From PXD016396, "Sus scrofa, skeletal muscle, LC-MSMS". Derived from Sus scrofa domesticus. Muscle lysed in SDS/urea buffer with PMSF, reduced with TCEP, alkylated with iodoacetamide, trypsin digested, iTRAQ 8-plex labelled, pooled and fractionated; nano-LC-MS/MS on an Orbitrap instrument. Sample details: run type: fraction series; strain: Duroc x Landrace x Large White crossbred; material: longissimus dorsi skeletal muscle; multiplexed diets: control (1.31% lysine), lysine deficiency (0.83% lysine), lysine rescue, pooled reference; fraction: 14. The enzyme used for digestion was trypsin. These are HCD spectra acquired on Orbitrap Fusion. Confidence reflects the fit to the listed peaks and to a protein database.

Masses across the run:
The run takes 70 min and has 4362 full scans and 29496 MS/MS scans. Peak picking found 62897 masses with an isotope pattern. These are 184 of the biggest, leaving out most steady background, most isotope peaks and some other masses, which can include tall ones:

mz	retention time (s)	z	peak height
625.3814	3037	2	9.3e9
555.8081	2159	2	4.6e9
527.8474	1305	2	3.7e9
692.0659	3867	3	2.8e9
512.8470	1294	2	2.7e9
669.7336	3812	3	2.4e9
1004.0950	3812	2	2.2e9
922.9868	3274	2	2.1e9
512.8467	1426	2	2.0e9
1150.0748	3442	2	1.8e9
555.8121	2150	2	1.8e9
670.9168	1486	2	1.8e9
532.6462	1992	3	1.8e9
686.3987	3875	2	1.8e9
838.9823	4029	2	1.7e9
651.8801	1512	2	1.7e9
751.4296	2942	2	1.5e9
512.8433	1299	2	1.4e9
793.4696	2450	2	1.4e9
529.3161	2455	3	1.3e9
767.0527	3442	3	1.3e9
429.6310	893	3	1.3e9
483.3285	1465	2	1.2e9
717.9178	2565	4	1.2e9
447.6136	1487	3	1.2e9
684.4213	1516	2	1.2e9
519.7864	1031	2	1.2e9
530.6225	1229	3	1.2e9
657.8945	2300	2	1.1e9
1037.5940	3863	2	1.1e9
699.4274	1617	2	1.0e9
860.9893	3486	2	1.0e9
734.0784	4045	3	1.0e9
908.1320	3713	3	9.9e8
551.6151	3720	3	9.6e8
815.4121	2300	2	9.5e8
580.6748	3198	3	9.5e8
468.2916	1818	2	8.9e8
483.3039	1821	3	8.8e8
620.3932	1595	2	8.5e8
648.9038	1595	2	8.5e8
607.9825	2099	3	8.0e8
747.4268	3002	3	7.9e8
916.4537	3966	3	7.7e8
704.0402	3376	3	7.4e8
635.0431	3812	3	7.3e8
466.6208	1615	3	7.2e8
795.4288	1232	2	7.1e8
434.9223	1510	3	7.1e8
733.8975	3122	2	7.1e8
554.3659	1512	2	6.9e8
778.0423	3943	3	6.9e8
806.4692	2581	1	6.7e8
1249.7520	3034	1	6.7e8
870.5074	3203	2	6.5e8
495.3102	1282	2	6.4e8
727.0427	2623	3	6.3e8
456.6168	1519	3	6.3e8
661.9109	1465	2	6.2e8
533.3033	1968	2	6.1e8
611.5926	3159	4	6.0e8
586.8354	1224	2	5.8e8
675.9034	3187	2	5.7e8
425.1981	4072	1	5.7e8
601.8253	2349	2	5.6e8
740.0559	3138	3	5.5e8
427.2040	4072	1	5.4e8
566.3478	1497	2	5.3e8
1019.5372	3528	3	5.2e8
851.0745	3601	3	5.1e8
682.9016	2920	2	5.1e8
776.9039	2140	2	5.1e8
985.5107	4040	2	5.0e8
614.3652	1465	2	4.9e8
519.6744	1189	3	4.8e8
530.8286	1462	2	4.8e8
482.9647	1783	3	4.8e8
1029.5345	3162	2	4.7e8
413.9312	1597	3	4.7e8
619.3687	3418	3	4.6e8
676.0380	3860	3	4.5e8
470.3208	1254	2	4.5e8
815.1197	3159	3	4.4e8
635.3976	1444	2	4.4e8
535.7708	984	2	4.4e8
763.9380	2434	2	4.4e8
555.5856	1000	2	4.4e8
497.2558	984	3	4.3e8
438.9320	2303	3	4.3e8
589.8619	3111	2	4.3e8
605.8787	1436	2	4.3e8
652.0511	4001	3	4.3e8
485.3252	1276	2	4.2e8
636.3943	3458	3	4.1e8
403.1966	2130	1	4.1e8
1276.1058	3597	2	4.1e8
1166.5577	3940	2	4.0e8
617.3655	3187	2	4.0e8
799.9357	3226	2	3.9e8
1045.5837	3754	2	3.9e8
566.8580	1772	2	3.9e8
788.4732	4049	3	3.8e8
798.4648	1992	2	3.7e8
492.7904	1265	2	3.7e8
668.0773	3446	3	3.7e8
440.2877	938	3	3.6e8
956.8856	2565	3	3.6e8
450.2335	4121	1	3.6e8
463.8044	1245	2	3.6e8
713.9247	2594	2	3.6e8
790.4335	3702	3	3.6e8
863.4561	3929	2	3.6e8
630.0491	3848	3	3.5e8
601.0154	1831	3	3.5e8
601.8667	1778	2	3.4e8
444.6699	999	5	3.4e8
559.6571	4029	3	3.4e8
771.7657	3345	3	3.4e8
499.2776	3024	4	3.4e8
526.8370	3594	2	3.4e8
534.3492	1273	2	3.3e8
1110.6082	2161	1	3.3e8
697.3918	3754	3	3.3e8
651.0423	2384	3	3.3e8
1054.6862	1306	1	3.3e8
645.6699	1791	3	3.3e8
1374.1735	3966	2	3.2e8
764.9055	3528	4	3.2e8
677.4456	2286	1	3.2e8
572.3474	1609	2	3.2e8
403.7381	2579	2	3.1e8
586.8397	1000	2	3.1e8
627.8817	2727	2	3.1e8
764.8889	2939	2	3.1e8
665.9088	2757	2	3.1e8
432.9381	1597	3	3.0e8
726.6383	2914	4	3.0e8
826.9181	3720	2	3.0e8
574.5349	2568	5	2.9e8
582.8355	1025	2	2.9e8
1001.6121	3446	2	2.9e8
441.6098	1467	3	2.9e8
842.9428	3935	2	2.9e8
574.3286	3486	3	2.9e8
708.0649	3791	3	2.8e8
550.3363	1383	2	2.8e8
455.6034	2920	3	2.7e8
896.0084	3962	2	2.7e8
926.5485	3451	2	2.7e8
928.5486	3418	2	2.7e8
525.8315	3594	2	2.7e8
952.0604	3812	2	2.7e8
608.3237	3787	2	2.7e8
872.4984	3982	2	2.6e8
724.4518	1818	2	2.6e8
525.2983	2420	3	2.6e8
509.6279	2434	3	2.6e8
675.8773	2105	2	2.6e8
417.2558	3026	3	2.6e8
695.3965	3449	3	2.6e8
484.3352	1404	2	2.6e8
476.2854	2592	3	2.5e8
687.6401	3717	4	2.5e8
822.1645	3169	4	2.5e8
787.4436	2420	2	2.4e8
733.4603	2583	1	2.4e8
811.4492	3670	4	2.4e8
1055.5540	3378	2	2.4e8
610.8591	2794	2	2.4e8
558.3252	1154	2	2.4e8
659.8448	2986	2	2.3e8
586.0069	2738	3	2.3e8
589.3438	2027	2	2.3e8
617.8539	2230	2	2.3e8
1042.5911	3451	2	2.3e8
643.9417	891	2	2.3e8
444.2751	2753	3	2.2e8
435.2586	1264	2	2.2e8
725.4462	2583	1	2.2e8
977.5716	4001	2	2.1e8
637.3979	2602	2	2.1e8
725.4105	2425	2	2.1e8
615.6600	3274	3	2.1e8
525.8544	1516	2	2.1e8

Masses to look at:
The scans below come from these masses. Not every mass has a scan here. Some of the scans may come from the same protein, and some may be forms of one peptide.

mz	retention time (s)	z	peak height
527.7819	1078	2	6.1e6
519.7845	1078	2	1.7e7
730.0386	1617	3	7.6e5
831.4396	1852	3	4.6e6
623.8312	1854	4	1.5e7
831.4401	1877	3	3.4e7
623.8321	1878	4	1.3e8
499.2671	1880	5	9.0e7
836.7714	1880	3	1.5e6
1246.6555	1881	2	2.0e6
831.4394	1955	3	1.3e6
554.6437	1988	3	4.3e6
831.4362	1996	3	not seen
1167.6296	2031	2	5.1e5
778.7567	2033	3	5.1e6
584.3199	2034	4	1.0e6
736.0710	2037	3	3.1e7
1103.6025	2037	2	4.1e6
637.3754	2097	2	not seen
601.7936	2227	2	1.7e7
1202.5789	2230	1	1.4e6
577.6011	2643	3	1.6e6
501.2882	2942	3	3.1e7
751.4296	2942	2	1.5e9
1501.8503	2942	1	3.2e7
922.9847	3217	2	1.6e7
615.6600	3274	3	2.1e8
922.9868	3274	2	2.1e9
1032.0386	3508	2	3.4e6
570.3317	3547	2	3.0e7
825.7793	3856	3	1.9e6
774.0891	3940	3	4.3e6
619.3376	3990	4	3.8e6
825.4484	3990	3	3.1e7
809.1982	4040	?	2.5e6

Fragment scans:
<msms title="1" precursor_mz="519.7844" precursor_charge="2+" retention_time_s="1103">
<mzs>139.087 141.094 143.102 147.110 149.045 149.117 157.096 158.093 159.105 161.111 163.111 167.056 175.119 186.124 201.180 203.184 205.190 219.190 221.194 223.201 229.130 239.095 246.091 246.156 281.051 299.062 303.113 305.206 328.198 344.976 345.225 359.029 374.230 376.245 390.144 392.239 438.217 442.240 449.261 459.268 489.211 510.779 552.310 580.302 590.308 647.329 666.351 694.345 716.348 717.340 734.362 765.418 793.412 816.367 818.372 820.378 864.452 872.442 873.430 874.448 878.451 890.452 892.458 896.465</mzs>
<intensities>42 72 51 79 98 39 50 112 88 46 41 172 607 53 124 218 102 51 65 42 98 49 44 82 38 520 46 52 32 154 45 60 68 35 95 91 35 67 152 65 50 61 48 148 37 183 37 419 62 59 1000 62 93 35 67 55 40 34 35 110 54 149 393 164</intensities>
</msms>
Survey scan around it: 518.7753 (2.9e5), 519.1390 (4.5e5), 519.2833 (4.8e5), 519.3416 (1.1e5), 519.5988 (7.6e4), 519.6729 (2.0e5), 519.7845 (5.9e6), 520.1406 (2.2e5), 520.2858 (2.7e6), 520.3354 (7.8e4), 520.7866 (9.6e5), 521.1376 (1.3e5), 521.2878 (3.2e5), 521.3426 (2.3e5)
Shortlist:
- (itraq8)-SGMNVAR (0.99)
Protein: Multifunctional fusion protein (PKM, A0A8D0Y5R0)
Fragment annotation: 175.119 [y1] | 246.156 [y2] | 345.225 [y3] | 459.268 [y4] | 590.308 [y5] | 647.329 [y6] | 392.239 [b1] | 449.261 [b2] | 580.302 [b3] | 694.345 [b4] | 793.412 [b5] | 864.452 [b6] | 158.093 [y1-NH3] | 229.130 [y2-NH3] | 328.198 [y3-NH3] | 442.240 [y4-NH3] | 552.310 [a3] | 666.351 [a4] | 765.418 [a5] | 510.779 [p-H2O++] | 303.113 [int(GMN)]

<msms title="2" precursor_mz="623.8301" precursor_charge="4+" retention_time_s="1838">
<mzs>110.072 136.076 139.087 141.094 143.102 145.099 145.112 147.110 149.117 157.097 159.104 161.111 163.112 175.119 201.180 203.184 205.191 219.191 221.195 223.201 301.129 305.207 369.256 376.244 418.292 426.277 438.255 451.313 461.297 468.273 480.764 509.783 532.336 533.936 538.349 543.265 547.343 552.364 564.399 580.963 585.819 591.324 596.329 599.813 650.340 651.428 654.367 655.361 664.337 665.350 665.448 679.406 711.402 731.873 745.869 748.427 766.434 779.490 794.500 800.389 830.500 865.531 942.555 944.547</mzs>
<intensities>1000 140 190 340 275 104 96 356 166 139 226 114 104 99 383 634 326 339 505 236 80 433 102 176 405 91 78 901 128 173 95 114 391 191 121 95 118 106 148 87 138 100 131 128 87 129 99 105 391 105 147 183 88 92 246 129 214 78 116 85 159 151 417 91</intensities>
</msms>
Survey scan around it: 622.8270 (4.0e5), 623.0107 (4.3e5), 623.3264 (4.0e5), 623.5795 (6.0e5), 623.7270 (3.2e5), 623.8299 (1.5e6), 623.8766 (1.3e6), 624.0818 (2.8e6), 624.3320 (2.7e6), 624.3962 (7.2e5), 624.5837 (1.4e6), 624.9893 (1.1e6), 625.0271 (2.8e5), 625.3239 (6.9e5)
Shortlist:
- (itraq8)-LNFSHGTHEYHAETIK(itraq8) (0.99)
Protein: Multifunctional fusion protein (PKM, A0A8D0Y5R0)
Fragment annotation: 451.313 [y1] | 564.399 [y2] | 665.448 [y3] | 794.500 [y4] | 865.531 [y5] | 418.292 [b1] | 532.336 [b2] | 679.406 [b3] | 766.434 [b4] | 480.764 [b6++] | 599.813 [b8++] | 664.337 [b9++] | 745.869 [b10++] | 543.265 [b11+++] | 748.427 [b4-H2O] | 110.072 [imm(H)] | 136.076 [imm(Y)]

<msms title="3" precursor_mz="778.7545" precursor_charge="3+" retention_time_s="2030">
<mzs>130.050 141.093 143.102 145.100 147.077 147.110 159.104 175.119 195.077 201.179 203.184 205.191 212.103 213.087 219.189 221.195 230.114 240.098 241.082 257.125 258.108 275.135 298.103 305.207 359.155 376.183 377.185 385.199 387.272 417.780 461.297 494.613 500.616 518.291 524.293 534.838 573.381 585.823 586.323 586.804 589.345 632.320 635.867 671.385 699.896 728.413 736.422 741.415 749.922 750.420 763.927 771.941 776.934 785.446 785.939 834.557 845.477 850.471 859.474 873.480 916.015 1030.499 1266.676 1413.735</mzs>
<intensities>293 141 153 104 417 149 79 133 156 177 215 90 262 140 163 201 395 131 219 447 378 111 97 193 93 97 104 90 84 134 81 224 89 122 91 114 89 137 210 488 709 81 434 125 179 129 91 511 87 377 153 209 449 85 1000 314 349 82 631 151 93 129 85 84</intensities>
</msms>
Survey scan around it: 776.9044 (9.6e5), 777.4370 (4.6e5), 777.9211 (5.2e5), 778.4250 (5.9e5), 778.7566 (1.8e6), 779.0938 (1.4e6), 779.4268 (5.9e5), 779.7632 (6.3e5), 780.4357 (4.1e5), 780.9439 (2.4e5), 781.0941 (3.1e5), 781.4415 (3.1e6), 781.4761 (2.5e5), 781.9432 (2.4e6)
Shortlist:
- (itraq8)-PK(itraq8)PHSDAGTAFIQTQQ (0.99)
Protein: Multifunctional fusion protein (PKM, A0A8D0Y5R0)
Fragment annotation: 147.077 [y1] | 275.135 [y2] | 376.183 [y3] | 834.557 [b2] | 417.780 [b2++] | 534.838 [b4++] | 635.867 [b6++] | 671.385 [b7++] | 699.896 [b8++] | 750.420 [b9++] | 785.939 [b10++] | 859.474 [b11++] | 916.015 [b12++] | 130.050 [y1-NH3] | 257.125 [y2-H2O] | 258.108 [y2-NH3] | 359.155 [y3-NH3] | 741.415 [b9-H2O++] | 776.934 [b10-H2O++] | 850.471 [b11-H2O++] | 212.103 [int(QT-H2O)] | 230.114 [int(QT)]

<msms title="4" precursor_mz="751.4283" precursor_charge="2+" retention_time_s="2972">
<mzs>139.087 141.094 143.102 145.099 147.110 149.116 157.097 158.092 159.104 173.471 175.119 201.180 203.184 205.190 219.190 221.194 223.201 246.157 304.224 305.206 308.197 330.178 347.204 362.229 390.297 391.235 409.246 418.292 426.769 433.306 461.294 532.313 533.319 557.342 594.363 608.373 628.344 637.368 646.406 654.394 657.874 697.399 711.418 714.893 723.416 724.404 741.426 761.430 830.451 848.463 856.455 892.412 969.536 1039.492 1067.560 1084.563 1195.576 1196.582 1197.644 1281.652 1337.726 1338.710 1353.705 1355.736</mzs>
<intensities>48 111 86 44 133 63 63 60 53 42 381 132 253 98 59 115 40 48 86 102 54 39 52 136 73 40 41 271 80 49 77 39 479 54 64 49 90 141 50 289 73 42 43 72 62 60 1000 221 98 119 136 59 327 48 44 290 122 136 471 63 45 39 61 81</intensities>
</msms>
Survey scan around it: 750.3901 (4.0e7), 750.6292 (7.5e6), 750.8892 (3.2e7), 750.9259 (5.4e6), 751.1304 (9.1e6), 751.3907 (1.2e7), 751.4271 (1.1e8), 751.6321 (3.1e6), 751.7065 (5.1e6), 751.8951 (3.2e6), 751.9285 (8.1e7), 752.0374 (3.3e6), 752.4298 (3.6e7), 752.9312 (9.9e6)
Shortlist:
- (itraq8)-LDIDSPPITAR (0.99)
Protein: Multifunctional fusion protein (PKM, A0A8D0Y5R0)
Fragment annotation: 175.119 [y1] | 246.157 [y2] | 347.204 [y3] | 557.342 [y5] | 654.394 [y6] | 741.426 [y7] | 856.455 [y8] | 969.536 [y9] | 1084.563 [y10] | 418.292 [b1] | 533.319 [b2] | 646.406 [b3] | 761.430 [b4] | 848.463 [b5] | 158.092 [y1-NH3] | 330.178 [y3-NH3] | 637.368 [y6-NH3] | 723.416 [y7-H2O] | 724.404 [y7-NH3] | 830.451 [b5-H2O] | 390.297 [a1] | 308.197 [int(PPI)] | 409.246 [int(PPIT)]

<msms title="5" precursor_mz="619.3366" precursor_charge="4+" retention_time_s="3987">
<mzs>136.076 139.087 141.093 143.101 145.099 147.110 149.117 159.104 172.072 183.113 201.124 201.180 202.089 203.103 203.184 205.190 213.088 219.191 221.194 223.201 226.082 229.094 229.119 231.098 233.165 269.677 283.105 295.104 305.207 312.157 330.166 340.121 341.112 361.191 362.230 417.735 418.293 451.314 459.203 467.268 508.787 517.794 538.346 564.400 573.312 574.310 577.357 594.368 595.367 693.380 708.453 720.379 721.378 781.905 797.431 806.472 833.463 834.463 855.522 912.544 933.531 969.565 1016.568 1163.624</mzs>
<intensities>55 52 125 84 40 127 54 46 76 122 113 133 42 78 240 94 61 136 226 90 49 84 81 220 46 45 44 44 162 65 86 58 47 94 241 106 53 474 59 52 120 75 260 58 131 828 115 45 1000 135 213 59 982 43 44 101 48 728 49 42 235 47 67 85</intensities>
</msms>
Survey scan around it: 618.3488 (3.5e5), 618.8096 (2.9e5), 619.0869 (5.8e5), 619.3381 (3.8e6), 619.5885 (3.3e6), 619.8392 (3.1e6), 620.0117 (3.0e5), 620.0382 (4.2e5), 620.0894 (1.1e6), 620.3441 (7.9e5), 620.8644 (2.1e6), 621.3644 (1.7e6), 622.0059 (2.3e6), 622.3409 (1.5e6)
Shortlist:
- (itraq8)-GPDFLVTEVENGGFLGSK(itraq8) (0.99)
Protein: Multifunctional fusion protein (PKM, A0A8D0Y5R0)
Fragment annotation: 451.314 [y1] | 538.346 [y2] | 269.677 [y2++] | 595.367 [y3] | 708.453 [y4] | 855.522 [y5] | 912.544 [y6] | 969.565 [y7] | 362.230 [b1] | 574.310 [b3] | 721.378 [b4] | 834.463 [b5] | 933.531 [b6] | 1163.624 [b8] | 577.357 [y3-H2O] | 1016.568 [b7-H2O] | 693.380 [a4] | 806.472 [a5] | 172.072 [int(NG)] | 183.113 [int(VT-H2O)] | 201.124 [int(VT)] | 203.103 [int(TE-CO)] | 213.088 [int(PD)] | 229.094 [int(NGG)] | 229.119 [int(EV)] | 231.098 [int(TE)] | 330.166 [int(VTE)] | 459.203 [int(TEVE)]

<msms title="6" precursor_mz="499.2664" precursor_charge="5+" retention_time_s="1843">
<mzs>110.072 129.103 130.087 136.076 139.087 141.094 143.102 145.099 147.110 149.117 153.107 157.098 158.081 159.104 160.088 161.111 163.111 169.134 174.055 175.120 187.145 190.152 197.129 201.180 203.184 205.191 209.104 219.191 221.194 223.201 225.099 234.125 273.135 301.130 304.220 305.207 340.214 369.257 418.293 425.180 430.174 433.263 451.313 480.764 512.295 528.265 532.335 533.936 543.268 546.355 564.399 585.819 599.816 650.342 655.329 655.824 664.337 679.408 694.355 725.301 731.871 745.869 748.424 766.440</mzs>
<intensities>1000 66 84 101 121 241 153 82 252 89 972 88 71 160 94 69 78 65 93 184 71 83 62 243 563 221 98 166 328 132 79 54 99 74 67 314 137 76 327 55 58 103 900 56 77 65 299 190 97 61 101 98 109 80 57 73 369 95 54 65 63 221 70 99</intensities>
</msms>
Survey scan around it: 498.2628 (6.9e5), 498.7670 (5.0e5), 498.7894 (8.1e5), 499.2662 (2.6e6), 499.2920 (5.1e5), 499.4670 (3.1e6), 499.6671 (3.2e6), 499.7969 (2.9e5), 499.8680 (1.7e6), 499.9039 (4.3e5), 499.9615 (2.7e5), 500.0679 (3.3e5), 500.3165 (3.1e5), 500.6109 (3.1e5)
The same neutral mass as scan 2, at another charge and at about the same time. The peaks in common include scan 2's b4, b6++, b8++, b9++, b10++, b11+++, y1 and y2.
Shortlist:
- (itraq8)-LNFSHGTHEYHAETIK(itraq8) (0.99)
Protein: Multifunctional fusion protein (PKM, A0A8D0Y5R0)
Fragment annotation: 451.313 [y1] | 564.399 [y2] | 433.263 [y5++] | 418.293 [b1] | 532.335 [b2] | 679.408 [b3] | 766.440 [b4] | 480.764 [b6++] | 599.816 [b8++] | 664.337 [b9++] | 745.869 [b10++] | 543.268 [b11+++] | 748.424 [b4-H2O] | 655.329 [b9-H2O++] | 655.824 [b9-NH3++] | 425.180 [int(GTHE)] | 430.174 [int(HEY)] | 110.072 [imm(H)] | 136.076 [imm(Y)]

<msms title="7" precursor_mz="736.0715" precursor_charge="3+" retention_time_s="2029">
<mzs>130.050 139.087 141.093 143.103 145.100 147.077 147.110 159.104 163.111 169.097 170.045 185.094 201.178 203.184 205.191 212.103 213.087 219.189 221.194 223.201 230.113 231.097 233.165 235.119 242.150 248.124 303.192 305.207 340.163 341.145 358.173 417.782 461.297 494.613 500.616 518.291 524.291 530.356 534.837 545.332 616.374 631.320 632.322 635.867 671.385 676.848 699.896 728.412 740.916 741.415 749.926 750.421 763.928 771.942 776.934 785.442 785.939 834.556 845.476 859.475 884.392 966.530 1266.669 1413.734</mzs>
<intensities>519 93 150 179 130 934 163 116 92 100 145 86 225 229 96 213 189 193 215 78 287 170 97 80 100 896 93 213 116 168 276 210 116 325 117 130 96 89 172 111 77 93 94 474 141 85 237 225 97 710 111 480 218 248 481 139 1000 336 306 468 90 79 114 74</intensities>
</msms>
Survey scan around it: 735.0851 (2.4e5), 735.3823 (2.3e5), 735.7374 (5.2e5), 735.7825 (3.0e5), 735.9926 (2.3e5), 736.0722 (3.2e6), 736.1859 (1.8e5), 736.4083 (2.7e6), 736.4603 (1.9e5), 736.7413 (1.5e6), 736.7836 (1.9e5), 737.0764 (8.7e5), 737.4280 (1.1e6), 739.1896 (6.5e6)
Against scan 3, this peptide measures about 128.05 Da lighter. The peaks in common include scan 3's b4++, b6++, b7++, b8++, b9++, b10++, b11++ and y1.
Shortlist:
- (itraq8)-PK(itraq8)PHSDAGTAFIQTQ (0.99)
Protein: Multifunctional fusion protein (PKM, A0A8D0Y5R0)
Fragment annotation: 147.077 [y1] | 248.124 [y2] | 834.556 [b2] | 417.782 [b2++] | 534.837 [b4++] | 635.867 [b6++] | 671.385 [b7++] | 699.896 [b8++] | 750.421 [b9++] | 785.939 [b10++] | 859.475 [b11++] | 130.050 [y1-NH3] | 230.113 [y2-H2O] | 231.097 [y2-NH3] | 358.173 [y3-H2O] | 741.415 [b9-H2O++] | 776.934 [b10-H2O++] | 235.119 [int(PH)] | 242.150 [int(IQ)] | 530.356 [int(K(itraq8)P)]

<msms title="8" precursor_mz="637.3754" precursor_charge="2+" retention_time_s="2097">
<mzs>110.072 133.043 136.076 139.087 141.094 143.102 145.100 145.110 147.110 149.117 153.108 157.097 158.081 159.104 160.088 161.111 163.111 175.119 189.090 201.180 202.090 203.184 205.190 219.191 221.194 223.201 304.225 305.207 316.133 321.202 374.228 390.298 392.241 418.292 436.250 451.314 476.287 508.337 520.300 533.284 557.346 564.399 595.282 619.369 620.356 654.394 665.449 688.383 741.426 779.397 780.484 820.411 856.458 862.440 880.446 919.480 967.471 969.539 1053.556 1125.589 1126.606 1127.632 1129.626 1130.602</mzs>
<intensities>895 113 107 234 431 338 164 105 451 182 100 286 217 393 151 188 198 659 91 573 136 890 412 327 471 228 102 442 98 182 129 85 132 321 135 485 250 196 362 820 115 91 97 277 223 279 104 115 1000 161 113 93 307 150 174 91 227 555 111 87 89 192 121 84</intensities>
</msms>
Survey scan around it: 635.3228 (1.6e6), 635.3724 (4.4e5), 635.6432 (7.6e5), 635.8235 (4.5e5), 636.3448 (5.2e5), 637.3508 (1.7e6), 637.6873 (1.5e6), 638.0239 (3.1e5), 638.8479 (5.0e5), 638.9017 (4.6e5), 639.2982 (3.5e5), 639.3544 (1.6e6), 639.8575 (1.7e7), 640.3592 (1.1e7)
Against scan 4, this peptide measures about 228.11 Da lighter. Recurring here: scan 4's y1, y5, y6, y7 and y8. Shifted by that mass: that scan's b5 to 620.356 (b3 here).
Shortlist:
- (itraq8)-IDSPPITAR (0.99)
Protein: Multifunctional fusion protein (PKM, A0A8D0Y5R0)
Fragment annotation: 175.119 [y1] | 557.346 [y5] | 654.394 [y6] | 741.426 [y7] | 856.458 [y8] | 620.356 [b3] | 390.298 [a1]

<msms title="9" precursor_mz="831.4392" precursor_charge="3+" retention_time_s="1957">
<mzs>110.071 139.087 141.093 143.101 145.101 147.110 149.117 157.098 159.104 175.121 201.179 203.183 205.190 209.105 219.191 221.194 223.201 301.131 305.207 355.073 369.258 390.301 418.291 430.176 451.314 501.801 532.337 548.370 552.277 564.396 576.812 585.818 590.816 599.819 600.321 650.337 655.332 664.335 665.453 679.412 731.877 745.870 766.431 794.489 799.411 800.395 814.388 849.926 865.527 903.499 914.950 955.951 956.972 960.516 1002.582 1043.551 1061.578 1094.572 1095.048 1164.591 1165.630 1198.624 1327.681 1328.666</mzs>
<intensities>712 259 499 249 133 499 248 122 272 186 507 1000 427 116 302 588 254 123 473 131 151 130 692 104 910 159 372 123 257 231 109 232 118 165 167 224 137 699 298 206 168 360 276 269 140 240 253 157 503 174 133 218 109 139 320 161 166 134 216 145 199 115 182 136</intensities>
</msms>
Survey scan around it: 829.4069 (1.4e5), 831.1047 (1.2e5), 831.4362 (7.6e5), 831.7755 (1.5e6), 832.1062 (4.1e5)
The same neutral mass as scan 6, at another charge, but 2 min later. Recurring here: scan 6's b2, b3, b4, b8++, b9++, b10++, y1 and y2.
Shortlist:
- (itraq8)-LNFSHGTHEYHAETIK(itraq8) (0.99)
Protein: Multifunctional fusion protein (PKM, A0A8D0Y5R0)
Fragment annotation: 451.314 [y1] | 564.396 [y2] | 665.453 [y3] | 794.489 [y4] | 865.527 [y5] | 1002.582 [y6] | 501.801 [y6++] | 1165.630 [y7] | 418.291 [b1] | 532.337 [b2] | 679.412 [b3] | 766.431 [b4] | 903.499 [b5] | 960.516 [b6] | 1061.578 [b7] | 1198.624 [b8] | 599.819 [b8++] | 1327.681 [b9] | 664.335 [b9++] | 745.870 [b10++] | 814.388 [b11++] | 849.926 [b12++] | 1043.551 [b7-H2O] | 590.816 [b8-H2O++] | 655.332 [b9-H2O++] | 955.951 [b14-H2O++] | 390.301 [a1] | 209.105 [int(HA)] | 301.131 [int(YH)] | 110.071 [imm(H)] | 600.321 [b8++ M+1]

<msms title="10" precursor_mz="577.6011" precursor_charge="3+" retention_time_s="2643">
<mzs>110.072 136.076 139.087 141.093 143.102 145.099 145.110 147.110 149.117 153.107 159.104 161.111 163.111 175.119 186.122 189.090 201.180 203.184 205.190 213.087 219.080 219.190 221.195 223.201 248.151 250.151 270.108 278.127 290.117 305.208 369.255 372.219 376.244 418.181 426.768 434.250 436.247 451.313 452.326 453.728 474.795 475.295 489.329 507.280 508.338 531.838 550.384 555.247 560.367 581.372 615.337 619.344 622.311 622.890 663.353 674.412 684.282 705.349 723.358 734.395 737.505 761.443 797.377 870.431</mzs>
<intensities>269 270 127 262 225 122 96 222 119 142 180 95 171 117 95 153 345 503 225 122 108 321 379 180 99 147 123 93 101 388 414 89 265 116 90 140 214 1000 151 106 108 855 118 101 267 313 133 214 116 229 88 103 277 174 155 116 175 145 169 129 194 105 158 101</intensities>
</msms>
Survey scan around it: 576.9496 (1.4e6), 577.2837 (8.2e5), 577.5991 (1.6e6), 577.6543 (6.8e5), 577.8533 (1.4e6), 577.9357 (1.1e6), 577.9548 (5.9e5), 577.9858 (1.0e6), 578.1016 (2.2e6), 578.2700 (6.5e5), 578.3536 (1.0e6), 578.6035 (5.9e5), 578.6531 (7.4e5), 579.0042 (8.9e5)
Shortlist:
- (itraq8)-MADTFLEHM(ox)C(cam)R (0.50)
Protein: Multifunctional fusion protein (PKM, A0A8D0Y5R0), if the peptide is right
Fragment annotation: 175.119 [y1] | 555.247 [y8++] | 436.247 [b1] | 507.280 [b2] | 622.311 [b3] | 723.358 [b4] | 870.431 [b5] | 418.181 [y3-CH4SO] | 684.282 [y5-CH4SO] | 705.349 [b4-H2O] | 110.072 [imm(H)] | 305.208 [whole tag]

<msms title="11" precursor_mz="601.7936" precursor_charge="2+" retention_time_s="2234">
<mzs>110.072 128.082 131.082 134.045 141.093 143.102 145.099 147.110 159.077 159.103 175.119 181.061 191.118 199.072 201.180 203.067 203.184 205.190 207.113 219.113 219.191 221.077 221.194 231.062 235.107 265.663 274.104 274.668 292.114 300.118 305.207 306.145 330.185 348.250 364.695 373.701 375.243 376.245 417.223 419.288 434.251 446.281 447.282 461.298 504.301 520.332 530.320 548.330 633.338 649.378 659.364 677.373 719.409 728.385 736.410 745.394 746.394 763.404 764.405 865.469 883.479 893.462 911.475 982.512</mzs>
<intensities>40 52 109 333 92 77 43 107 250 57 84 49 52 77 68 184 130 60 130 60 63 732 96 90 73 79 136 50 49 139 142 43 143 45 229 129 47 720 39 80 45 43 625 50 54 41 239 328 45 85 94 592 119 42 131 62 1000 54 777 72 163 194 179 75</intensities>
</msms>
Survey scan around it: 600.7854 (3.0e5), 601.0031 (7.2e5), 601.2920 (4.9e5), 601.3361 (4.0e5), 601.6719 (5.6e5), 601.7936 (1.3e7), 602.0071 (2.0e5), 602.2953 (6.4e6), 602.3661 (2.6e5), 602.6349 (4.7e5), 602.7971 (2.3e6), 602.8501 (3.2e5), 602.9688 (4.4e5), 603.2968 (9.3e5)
Shortlist:
- (itraq8)-AATESFASD (0.99)
Protein: Multifunctional fusion protein (PKM, A0A8D0Y5R0)
Fragment annotation: 134.045 [y1] | 221.077 [y2] | 292.114 [y3] | 376.245 [b1] | 447.282 [b2] | 548.330 [b3] | 677.373 [b4] | 764.405 [b5] | 911.475 [b6] | 982.512 [b7] | 203.067 [y2-H2O] | 274.104 [y3-H2O] | 530.320 [b3-H2O] | 659.364 [b4-H2O] | 746.394 [b5-H2O] | 893.462 [b6-H2O] | 348.250 [a1] | 419.288 [a2] | 520.332 [a3] | 649.378 [a4] | 736.410 [a5] | 883.479 [a6] | 131.082 [int(AS-CO)] | 159.077 [int(AS)] | 191.118 [int(FA-CO)] | 207.113 [int(SF-CO)] | 219.113 [int(FA)] | 235.107 [int(SF)] | 306.145 [int(SFA)]

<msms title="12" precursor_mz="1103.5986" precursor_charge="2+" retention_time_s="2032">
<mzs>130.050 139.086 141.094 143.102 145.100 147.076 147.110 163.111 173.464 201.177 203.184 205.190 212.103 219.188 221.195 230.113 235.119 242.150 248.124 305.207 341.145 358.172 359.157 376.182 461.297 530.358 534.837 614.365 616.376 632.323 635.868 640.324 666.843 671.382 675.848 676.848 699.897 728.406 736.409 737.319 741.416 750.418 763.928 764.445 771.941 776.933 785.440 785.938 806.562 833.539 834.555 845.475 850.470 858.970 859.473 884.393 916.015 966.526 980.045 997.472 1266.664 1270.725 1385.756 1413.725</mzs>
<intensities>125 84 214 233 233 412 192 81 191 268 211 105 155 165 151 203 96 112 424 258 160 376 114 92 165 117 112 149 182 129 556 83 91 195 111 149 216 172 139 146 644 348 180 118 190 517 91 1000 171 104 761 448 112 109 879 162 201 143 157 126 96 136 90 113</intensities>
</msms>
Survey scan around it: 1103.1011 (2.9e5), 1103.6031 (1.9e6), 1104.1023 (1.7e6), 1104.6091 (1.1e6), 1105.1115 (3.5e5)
The same neutral mass as scan 7, in a different charge state and at about the same time. The peaks in common include scan 7's b2, b7++, b8++, b9++, b10++, b11++, y1 and y2.
Shortlist:
- (itraq8)-PK(itraq8)PHSDAGTAFIQTQ (0.99)
Protein: Multifunctional fusion protein (PKM, A0A8D0Y5R0)
Fragment annotation: 147.076 [y1] | 248.124 [y2] | 376.182 [y3] | 834.555 [b2] | 1270.725 [b6] | 671.382 [b7++] | 699.897 [b8++] | 750.418 [b9++] | 785.938 [b10++] | 859.473 [b11++] | 916.015 [b12++] | 980.045 [b13++] | 130.050 [y1-NH3] | 230.113 [y2-H2O] | 358.172 [y3-H2O] | 359.157 [y3-NH3] | 741.416 [b9-H2O++] | 776.933 [b10-H2O++] | 850.470 [b11-H2O++] | 806.562 [a2] | 235.119 [int(PH)] | 242.150 [int(IQ)] | 530.358 [int(K(itraq8)P)]

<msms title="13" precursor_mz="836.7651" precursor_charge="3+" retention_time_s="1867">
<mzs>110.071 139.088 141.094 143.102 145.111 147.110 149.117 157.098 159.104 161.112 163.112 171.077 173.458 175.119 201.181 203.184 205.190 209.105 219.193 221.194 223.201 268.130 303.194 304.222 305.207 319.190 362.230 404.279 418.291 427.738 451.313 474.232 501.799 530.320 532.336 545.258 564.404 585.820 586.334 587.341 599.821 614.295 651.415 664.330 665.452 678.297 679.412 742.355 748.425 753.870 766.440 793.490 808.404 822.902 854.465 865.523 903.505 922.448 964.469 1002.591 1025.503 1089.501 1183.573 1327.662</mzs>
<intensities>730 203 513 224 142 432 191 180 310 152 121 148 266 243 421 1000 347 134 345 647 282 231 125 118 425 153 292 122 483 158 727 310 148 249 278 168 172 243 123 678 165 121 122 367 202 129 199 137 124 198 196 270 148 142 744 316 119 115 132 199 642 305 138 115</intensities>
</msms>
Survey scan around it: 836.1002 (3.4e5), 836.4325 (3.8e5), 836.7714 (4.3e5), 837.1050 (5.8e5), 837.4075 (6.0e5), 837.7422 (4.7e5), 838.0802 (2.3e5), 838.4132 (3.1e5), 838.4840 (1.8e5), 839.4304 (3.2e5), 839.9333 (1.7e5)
Shortlist: unidentified

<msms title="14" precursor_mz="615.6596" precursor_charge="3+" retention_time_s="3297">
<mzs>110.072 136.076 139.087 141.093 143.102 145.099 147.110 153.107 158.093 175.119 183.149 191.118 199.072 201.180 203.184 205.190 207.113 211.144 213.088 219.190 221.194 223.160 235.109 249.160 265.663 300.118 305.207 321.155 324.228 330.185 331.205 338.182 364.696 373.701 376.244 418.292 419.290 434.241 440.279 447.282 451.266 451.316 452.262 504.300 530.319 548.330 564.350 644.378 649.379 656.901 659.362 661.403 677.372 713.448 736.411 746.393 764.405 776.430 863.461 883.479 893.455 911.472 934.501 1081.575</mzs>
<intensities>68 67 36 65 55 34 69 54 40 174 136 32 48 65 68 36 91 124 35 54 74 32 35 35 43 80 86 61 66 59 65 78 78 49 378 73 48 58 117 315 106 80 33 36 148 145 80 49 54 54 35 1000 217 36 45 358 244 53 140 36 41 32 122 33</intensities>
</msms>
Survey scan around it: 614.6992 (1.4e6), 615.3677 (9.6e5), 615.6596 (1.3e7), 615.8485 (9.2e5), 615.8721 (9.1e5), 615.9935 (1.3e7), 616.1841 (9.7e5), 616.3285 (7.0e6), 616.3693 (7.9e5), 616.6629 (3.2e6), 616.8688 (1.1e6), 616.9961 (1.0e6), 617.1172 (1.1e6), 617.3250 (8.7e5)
Relative to scan 11, the neutral mass is about 642.38 Da heavier. Recurring here: scan 11's b1, b2, b3, b4, b5 and b6. Moved by the same mass: scan 11's y1 to 776.430 (y6 here), y2 to 863.461 (y7 here), y3 to 934.501 (y8 here).
Shortlist:
- (itraq8)-AATESFASDPILYR (0.99)
Protein: Multifunctional fusion protein (PKM, A0A8D0Y5R0)
Fragment annotation: 175.119 [y1] | 338.182 [y2] | 451.266 [y3] | 564.350 [y4] | 661.403 [y5] | 331.205 [y5++] | 776.430 [y6] | 863.461 [y7] | 934.501 [y8] | 1081.575 [y9] | 376.244 [b1] | 447.282 [b2] | 548.330 [b3] | 677.372 [b4] | 764.405 [b5] | 911.472 [b6] | 158.093 [y1-NH3] | 321.155 [y2-NH3] | 434.241 [y3-NH3] | 644.378 [y5-NH3] | 530.319 [b3-H2O] | 659.362 [b4-H2O] | 746.393 [b5-H2O] | 893.455 [b6-H2O] | 419.290 [a2] | 649.379 [a4] | 736.411 [a5] | 883.479 [a6] | 183.149 [int(PI-CO)] | 207.113 [int(SF-CO)] | 211.144 [int(PI)] | 213.088 [int(DP)] | 235.109 [int(SF)] | 300.118 [int(SDP)] | 324.228 [int(PIL)] | 136.076 [imm(Y)]

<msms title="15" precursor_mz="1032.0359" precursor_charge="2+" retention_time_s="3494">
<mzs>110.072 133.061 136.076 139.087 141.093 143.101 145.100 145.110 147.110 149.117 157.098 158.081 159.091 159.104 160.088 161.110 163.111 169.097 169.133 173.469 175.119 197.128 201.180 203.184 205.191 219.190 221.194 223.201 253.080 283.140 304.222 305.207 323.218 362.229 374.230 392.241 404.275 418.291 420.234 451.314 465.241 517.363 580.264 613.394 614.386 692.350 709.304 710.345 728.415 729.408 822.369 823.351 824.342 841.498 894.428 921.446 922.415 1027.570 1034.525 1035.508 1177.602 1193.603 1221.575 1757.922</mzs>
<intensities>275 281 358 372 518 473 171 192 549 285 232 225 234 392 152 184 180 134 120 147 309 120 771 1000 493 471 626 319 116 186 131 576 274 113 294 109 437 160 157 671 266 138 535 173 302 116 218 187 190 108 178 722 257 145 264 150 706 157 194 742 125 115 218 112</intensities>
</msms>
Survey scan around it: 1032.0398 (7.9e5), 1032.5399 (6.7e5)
Shortlist:
- (itraq8)-C(cam)DENVLWLDYK(itraq8) (0.99)
Protein: Multifunctional fusion protein (PKM, A0A8D0Y5R0)
Fragment annotation: 451.314 [y1] | 614.386 [y2] | 729.408 [y3] | 465.241 [b1] | 580.264 [b2] | 709.304 [b3] | 823.351 [b4] | 922.415 [b5] | 1035.508 [b6] | 1221.575 [b7] | 894.428 [a5] | 136.076 [imm(Y)] | 159.091 [imm(W)]

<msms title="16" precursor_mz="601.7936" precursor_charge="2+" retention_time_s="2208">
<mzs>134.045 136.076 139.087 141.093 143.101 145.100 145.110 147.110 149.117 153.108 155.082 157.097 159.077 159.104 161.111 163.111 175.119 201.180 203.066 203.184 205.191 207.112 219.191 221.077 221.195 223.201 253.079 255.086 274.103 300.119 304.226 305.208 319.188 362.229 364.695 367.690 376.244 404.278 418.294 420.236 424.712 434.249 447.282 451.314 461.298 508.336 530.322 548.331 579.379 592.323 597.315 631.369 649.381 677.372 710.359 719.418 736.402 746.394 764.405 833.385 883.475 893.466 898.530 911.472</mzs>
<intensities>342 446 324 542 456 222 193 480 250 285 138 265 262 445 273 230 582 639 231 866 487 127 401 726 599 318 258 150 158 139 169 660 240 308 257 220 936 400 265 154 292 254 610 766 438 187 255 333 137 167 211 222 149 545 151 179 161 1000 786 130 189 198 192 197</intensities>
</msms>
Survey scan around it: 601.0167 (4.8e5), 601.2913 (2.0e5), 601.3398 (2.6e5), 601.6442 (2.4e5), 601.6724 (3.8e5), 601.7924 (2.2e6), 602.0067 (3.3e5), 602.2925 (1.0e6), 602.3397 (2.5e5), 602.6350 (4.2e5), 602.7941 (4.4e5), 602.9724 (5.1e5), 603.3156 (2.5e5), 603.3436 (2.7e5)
Same precursor as scan 11 and at about the same time. Recurring here: that scan's b1, b2, b3, b4, b5, b6, y1 and y2.
Shortlist:
- (itraq8)-AATESFASD (0.99)
Protein: Multifunctional fusion protein (PKM, A0A8D0Y5R0)
Fragment annotation: 134.045 [y1] | 221.077 [y2] | 376.244 [b1] | 447.282 [b2] | 548.331 [b3] | 677.372 [b4] | 764.405 [b5] | 911.472 [b6] | 203.066 [y2-H2O] | 274.103 [y3-H2O] | 530.322 [b3-H2O] | 746.394 [b5-H2O] | 893.466 [b6-H2O] | 649.381 [a4] | 883.475 [a6] | 305.208 [whole tag]

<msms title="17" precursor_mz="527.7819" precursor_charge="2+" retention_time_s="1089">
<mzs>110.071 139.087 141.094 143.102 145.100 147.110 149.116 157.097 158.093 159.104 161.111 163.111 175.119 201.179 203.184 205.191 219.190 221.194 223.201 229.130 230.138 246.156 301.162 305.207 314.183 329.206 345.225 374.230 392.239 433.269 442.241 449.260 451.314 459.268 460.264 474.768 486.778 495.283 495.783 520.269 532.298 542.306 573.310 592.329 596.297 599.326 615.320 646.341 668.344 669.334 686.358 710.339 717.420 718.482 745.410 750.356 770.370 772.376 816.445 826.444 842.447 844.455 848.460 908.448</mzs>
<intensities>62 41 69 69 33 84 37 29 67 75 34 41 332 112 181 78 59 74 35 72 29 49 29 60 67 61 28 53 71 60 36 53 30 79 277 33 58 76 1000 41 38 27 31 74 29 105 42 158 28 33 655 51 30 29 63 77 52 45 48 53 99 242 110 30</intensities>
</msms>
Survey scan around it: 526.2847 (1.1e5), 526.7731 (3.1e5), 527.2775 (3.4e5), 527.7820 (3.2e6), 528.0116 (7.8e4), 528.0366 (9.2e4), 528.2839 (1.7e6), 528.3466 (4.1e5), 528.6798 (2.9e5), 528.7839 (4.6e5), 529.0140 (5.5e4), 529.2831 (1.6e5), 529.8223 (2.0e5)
Relative to scan 1, the neutral mass is about 15.99 Da heavier. The peaks in common include that scan's y1, y2, y3 and y4. Shifted by that mass: that scan's b3 to 596.297, b4 to 710.339.
Shortlist:
- (itraq8)-SGM(ox)NVAR (0.99)
Protein: Multifunctional fusion protein (PKM, A0A8D0Y5R0)
Fragment annotation: 175.119 [y1] | 246.156 [y2] | 345.225 [y3] | 459.268 [y4] | 230.138 [y4++] | 596.297 [b3] | 710.339 [b4] | 158.093 [y1-NH3] | 229.130 [y2-NH3] | 442.241 [y4-NH3] | 542.306 [y5-CH4SO] | 599.326 [y6-CH4SO] | 495.783 [p-CH4SO++]

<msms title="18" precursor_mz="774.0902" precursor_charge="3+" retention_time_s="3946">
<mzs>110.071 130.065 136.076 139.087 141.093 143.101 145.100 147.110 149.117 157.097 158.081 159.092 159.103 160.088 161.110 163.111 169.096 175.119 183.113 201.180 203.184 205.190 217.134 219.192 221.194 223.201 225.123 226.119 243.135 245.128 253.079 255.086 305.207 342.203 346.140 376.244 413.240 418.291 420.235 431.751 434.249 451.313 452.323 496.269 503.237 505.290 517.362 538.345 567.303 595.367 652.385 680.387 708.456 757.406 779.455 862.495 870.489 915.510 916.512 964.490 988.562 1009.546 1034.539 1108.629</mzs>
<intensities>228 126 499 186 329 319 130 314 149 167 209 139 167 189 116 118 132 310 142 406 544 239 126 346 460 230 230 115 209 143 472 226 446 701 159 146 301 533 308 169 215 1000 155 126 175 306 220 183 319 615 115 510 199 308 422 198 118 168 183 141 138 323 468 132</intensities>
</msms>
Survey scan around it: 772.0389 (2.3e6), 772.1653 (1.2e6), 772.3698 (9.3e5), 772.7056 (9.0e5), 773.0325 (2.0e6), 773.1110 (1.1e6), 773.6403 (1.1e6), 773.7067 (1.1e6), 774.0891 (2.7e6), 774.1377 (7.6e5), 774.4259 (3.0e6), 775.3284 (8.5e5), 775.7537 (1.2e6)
Against scan 5, this peptide measures about 154.07 Da lighter. Shared peaks include that scan's y1, y2, y3 and y4. Shifted by that mass: that scan's b3 to 420.235 (b1 here), b4 to 567.303 (b2 here), b5 to 680.387 (b3 here), b6 to 779.455 (b4 here), b8 to 1009.546 (b6 here).
Shortlist:
- (itraq8)-DFLVTEVENGGFLGSK(itraq8) (0.99)
Protein: Multifunctional fusion protein (PKM, A0A8D0Y5R0)
Fragment annotation: 451.313 [y1] | 538.345 [y2] | 595.367 [y3] | 708.456 [y4] | 420.235 [b1] | 567.303 [b2] | 680.387 [b3] | 779.455 [b4] | 1009.546 [b6] | 1108.629 [b7] | 862.495 [b5-H2O] | 652.385 [a3]

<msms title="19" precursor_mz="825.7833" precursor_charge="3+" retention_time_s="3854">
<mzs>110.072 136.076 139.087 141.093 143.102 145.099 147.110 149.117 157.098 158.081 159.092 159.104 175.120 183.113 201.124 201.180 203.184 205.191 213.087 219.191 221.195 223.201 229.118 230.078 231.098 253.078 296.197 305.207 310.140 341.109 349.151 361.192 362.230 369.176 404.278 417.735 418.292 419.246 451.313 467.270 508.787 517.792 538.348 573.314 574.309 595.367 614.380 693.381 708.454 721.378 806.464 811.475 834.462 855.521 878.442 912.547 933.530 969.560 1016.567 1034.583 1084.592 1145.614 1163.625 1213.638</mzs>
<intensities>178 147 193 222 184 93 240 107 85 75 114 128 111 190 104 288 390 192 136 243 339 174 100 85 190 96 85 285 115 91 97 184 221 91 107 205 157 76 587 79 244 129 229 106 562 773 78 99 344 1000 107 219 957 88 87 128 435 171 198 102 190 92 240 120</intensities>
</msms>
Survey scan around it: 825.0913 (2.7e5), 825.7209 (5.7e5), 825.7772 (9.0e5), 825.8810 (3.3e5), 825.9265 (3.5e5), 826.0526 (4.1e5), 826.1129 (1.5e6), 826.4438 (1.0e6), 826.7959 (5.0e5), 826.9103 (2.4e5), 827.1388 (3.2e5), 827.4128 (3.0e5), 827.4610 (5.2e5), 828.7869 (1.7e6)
Against scan 5, this peptide measures about 1.01 Da heavier. The peaks in common include that scan's b8, y1, y2, y3, y4, y5, y6 and y7.
Shortlist:
- (itraq8)-GPDFLVTEVEN(deam)GGFLGSK(itraq8) (0.80)
- (itraq8)-GPDFLVTEVENGGFLGSK(itraq8) via the M+1 peak (0.10)
The extra dalton could be deamidation or an isotope peak.
Protein: Multifunctional fusion protein (PKM, A0A8D0Y5R0)
Fragment annotation, assuming the first: 451.313 [y1] | 538.348 [y2] | 595.367 [y3] | 708.454 [y4] | 855.521 [y5] | 912.547 [y6] | 969.560 [y7] | 1084.592 [y8] | 1213.638 [y9] | 362.230 [b1] | 574.309 [b3] | 721.378 [b4] | 834.462 [b5] | 933.530 [b6] | 1034.583 [b7] | 1163.625 [b8] | 1016.567 [b7-H2O] | 1145.614 [b8-H2O] | 693.381 [a4] | 806.464 [a5] | 183.113 [int(VT-H2O)] | 201.124 [int(VT)] | 213.087 [int(PD)] | 229.118 [int(EV)] | 230.078 [int(N(deam)GG)] | 231.098 [int(TE)]

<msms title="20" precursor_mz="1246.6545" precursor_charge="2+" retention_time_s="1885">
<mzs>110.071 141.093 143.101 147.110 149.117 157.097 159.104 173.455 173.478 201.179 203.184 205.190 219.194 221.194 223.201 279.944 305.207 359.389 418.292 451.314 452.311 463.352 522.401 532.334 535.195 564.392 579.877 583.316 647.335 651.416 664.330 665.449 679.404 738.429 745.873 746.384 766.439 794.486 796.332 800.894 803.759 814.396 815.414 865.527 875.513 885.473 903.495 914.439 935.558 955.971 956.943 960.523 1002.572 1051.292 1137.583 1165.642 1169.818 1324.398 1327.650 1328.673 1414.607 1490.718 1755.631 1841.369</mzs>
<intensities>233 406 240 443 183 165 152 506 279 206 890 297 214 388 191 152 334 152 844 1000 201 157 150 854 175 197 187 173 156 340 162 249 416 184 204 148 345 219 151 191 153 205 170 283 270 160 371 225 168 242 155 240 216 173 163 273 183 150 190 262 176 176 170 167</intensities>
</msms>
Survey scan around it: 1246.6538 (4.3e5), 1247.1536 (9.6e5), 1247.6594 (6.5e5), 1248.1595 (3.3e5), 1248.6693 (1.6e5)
The same neutral mass as scan 6, at another charge. Recurring here: that scan's b1, b2, b3, b4, b9++, b10++, y1 and y2.
Shortlist:
- (itraq8)-LNFSHGTHEYHAETIK(itraq8) (0.99)
Protein: Multifunctional fusion protein (PKM, A0A8D0Y5R0)
Fragment annotation: 451.314 [y1] | 564.392 [y2] | 665.449 [y3] | 794.486 [y4] | 865.527 [y5] | 1002.572 [y6] | 1165.642 [y7] | 418.292 [b1] | 532.334 [b2] | 679.404 [b3] | 766.439 [b4] | 903.495 [b5] | 960.523 [b6] | 1327.650 [b9] | 664.330 [b9++] | 1490.718 [b10] | 745.873 [b10++] | 814.396 [b11++] | 914.439 [b13++] | 885.473 [b5-H2O] | 955.971 [b14-H2O++] | 651.416 [a3] | 110.071 [imm(H)]

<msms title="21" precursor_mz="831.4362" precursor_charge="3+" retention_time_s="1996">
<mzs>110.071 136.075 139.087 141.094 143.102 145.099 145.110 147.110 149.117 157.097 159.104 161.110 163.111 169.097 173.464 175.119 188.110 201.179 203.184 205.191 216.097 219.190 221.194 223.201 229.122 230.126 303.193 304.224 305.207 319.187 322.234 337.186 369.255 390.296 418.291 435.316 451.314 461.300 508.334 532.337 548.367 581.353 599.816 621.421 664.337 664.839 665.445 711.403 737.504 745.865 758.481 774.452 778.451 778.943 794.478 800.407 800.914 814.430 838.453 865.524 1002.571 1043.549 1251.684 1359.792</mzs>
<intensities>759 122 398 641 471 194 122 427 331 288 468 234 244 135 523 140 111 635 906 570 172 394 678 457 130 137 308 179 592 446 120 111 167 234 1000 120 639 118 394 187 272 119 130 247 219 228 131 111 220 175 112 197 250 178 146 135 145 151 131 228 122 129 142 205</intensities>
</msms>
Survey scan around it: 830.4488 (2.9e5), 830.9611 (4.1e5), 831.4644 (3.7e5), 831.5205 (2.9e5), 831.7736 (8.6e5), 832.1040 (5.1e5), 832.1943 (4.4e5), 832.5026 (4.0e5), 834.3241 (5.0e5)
The same neutral mass as scan 2, at another charge, but 3 min later. Recurring here: scan 2's b1, b2, b8++, b9++, b10++, y1, y3 and y5.
Shortlist:
- (itraq8)-LNFSHGTHEYHAETIK(itraq8) (0.99)
Protein: Multifunctional fusion protein (PKM, A0A8D0Y5R0)
Fragment annotation: 451.314 [y1] | 665.445 [y3] | 794.478 [y4] | 865.524 [y5] | 1002.571 [y6] | 418.291 [b1] | 532.337 [b2] | 599.816 [b8++] | 664.337 [b9++] | 745.865 [b10++] | 1043.549 [b7-H2O] | 390.296 [a1] | 110.071 [imm(H)] | 136.075 [imm(Y)] | 664.839 [b9++ M+1]

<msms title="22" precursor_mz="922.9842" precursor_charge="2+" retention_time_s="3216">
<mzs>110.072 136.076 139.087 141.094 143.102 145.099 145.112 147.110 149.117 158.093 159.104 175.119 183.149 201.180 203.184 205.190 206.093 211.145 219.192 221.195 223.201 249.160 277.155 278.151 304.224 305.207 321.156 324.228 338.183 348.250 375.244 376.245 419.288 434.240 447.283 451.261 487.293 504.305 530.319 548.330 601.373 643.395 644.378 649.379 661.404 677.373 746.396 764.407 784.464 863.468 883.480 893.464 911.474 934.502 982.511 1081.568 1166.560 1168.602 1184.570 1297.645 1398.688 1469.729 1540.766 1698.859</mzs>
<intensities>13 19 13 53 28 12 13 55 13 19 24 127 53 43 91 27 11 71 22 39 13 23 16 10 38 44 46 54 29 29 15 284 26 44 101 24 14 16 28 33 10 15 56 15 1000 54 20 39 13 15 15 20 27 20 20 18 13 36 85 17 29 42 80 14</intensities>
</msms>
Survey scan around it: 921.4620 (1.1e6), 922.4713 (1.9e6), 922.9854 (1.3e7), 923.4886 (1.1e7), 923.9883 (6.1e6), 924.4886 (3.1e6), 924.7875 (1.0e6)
The same neutral mass as scan 14, at another charge. Shared peaks include that scan's b6, y1, y2, y3, y5, y7, y8 and y9.
Shortlist:
- (itraq8)-AATESFASDPILYR (0.99)
Protein: Multifunctional fusion protein (PKM, A0A8D0Y5R0)
Fragment annotation: 175.119 [y1] | 338.183 [y2] | 451.261 [y3] | 661.404 [y5] | 863.468 [y7] | 934.502 [y8] | 1081.568 [y9] | 1168.602 [y10] | 1297.645 [y11] | 1398.688 [y12] | 1469.729 [y13] | 376.245 [b1] | 447.283 [b2] | 548.330 [b3] | 677.373 [b4] | 764.407 [b5] | 911.474 [b6] | 982.511 [b7] | 1184.570 [b9] | 158.093 [y1-NH3] | 321.156 [y2-NH3] | 434.240 [y3-NH3] | 644.378 [y5-NH3] | 530.319 [b3-H2O] | 746.396 [b5-H2O] | 893.464 [b6-H2O] | 1166.560 [b9-H2O] | 348.250 [a1] | 419.288 [a2] | 649.379 [a4] | 883.480 [a6] | 183.149 [int(PI-CO)] | 211.145 [int(PI)] | 249.160 [int(LY-CO)] | 277.155 [int(LY)] | 324.228 [int(PIL)] | 487.293 [int(PILY)] | 136.076 [imm(Y)]

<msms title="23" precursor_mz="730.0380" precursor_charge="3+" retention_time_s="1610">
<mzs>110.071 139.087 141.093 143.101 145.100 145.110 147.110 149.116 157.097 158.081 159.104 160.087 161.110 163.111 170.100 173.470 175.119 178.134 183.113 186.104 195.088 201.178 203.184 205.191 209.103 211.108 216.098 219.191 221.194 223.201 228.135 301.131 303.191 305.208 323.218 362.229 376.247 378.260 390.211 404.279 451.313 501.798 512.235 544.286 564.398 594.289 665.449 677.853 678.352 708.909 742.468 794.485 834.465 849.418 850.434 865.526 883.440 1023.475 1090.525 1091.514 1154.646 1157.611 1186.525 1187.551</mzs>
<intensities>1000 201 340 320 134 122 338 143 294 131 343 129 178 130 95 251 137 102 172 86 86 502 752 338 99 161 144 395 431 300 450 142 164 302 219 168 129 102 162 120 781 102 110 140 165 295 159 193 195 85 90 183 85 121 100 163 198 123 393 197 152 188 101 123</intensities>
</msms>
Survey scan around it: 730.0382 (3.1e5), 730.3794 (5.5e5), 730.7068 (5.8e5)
Against scan 21, this peptide measures about 304.19 Da lighter. Recurring here: that scan's y1, y3, y4 and y5. Moved by the same mass, divided by the ion's charge: that scan's b2 to 228.135, b9++ to 512.235.
Shortlist:
- LNFSHGTHEYHAETIK(itraq8) (0.99)
Protein: Multifunctional fusion protein (PKM, A0A8D0Y5R0)
Fragment annotation: 451.313 [y1] | 564.398 [y2] | 665.449 [y3] | 794.485 [y4] | 865.526 [y5] | 501.798 [y6++] | 228.135 [b2] | 1023.475 [b9] | 512.235 [b9++] | 1186.525 [b10] | 211.108 [b2-NH3] | 110.071 [imm(H)]

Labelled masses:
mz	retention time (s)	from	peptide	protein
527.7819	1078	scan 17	(itraq8)-SGM(ox)NVAR	PKM
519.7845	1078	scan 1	(itraq8)-SGMNVAR	PKM
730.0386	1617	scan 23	LNFSHGTHEYHAETIK(itraq8)	PKM
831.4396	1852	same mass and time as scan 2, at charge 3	(itraq8)-LNFSHGTHEYHAETIK(itraq8)	PKM
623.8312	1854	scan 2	(itraq8)-LNFSHGTHEYHAETIK(itraq8)	PKM
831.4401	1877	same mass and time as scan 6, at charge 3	(itraq8)-LNFSHGTHEYHAETIK(itraq8)	PKM
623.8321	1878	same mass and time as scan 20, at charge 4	(itraq8)-LNFSHGTHEYHAETIK(itraq8)	PKM
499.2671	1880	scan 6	(itraq8)-LNFSHGTHEYHAETIK(itraq8)	PKM
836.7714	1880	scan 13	unassigned	-
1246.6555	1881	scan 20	(itraq8)-LNFSHGTHEYHAETIK(itraq8)	PKM
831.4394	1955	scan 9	(itraq8)-LNFSHGTHEYHAETIK(itraq8)	PKM
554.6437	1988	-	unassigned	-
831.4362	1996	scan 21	(itraq8)-LNFSHGTHEYHAETIK(itraq8)	PKM
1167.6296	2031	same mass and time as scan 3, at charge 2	(itraq8)-PK(itraq8)PHSDAGTAFIQTQQ	PKM
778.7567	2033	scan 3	(itraq8)-PK(itraq8)PHSDAGTAFIQTQQ	PKM
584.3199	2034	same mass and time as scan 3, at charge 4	(itraq8)-PK(itraq8)PHSDAGTAFIQTQQ	PKM
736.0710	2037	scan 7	(itraq8)-PK(itraq8)PHSDAGTAFIQTQ	PKM
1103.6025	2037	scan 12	(itraq8)-PK(itraq8)PHSDAGTAFIQTQ	PKM
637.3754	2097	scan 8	(itraq8)-IDSPPITAR	PKM
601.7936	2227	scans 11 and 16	(itraq8)-AATESFASD	PKM
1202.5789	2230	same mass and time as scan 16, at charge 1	(itraq8)-AATESFASD	PKM
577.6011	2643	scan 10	(itraq8)-MADTFLEHM(ox)C(cam)R (only a guess)	PKM, if the peptide is right
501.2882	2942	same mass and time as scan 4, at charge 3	(itraq8)-LDIDSPPITAR	PKM
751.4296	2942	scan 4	(itraq8)-LDIDSPPITAR	PKM
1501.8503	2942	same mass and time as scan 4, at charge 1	(itraq8)-LDIDSPPITAR	PKM
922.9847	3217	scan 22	(itraq8)-AATESFASDPILYR	PKM
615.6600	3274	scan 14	(itraq8)-AATESFASDPILYR	PKM
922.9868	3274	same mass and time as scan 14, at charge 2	(itraq8)-AATESFASDPILYR	PKM
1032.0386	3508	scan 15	(itraq8)-C(cam)DENVLWLDYK(itraq8)	PKM
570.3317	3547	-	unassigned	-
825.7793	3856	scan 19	(itraq8)-GPDFLVTEVEN(deam)GGFLGSK(itraq8) (uncertain)	PKM
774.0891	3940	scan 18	(itraq8)-DFLVTEVENGGFLGSK(itraq8)	PKM
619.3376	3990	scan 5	(itraq8)-GPDFLVTEVENGGFLGSK(itraq8)	PKM
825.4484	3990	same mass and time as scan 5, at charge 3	(itraq8)-GPDFLVTEVENGGFLGSK(itraq8)	PKM
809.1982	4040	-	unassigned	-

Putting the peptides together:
- Scans 1, 2, 3, 4, 5, 6, 7, 8, 9, 11, 12, 14, 15, 16, 17, 18, 19, 20, 21, 22 and 23: 11 peptides of Multifunctional fusion protein (PKM, A0A8D0Y5R0). These scans cover residues 608-623, 639-649, 673-695, 699-712, 758-768 and 795-812 of its 1137 residues. Scan 10 may belong here too.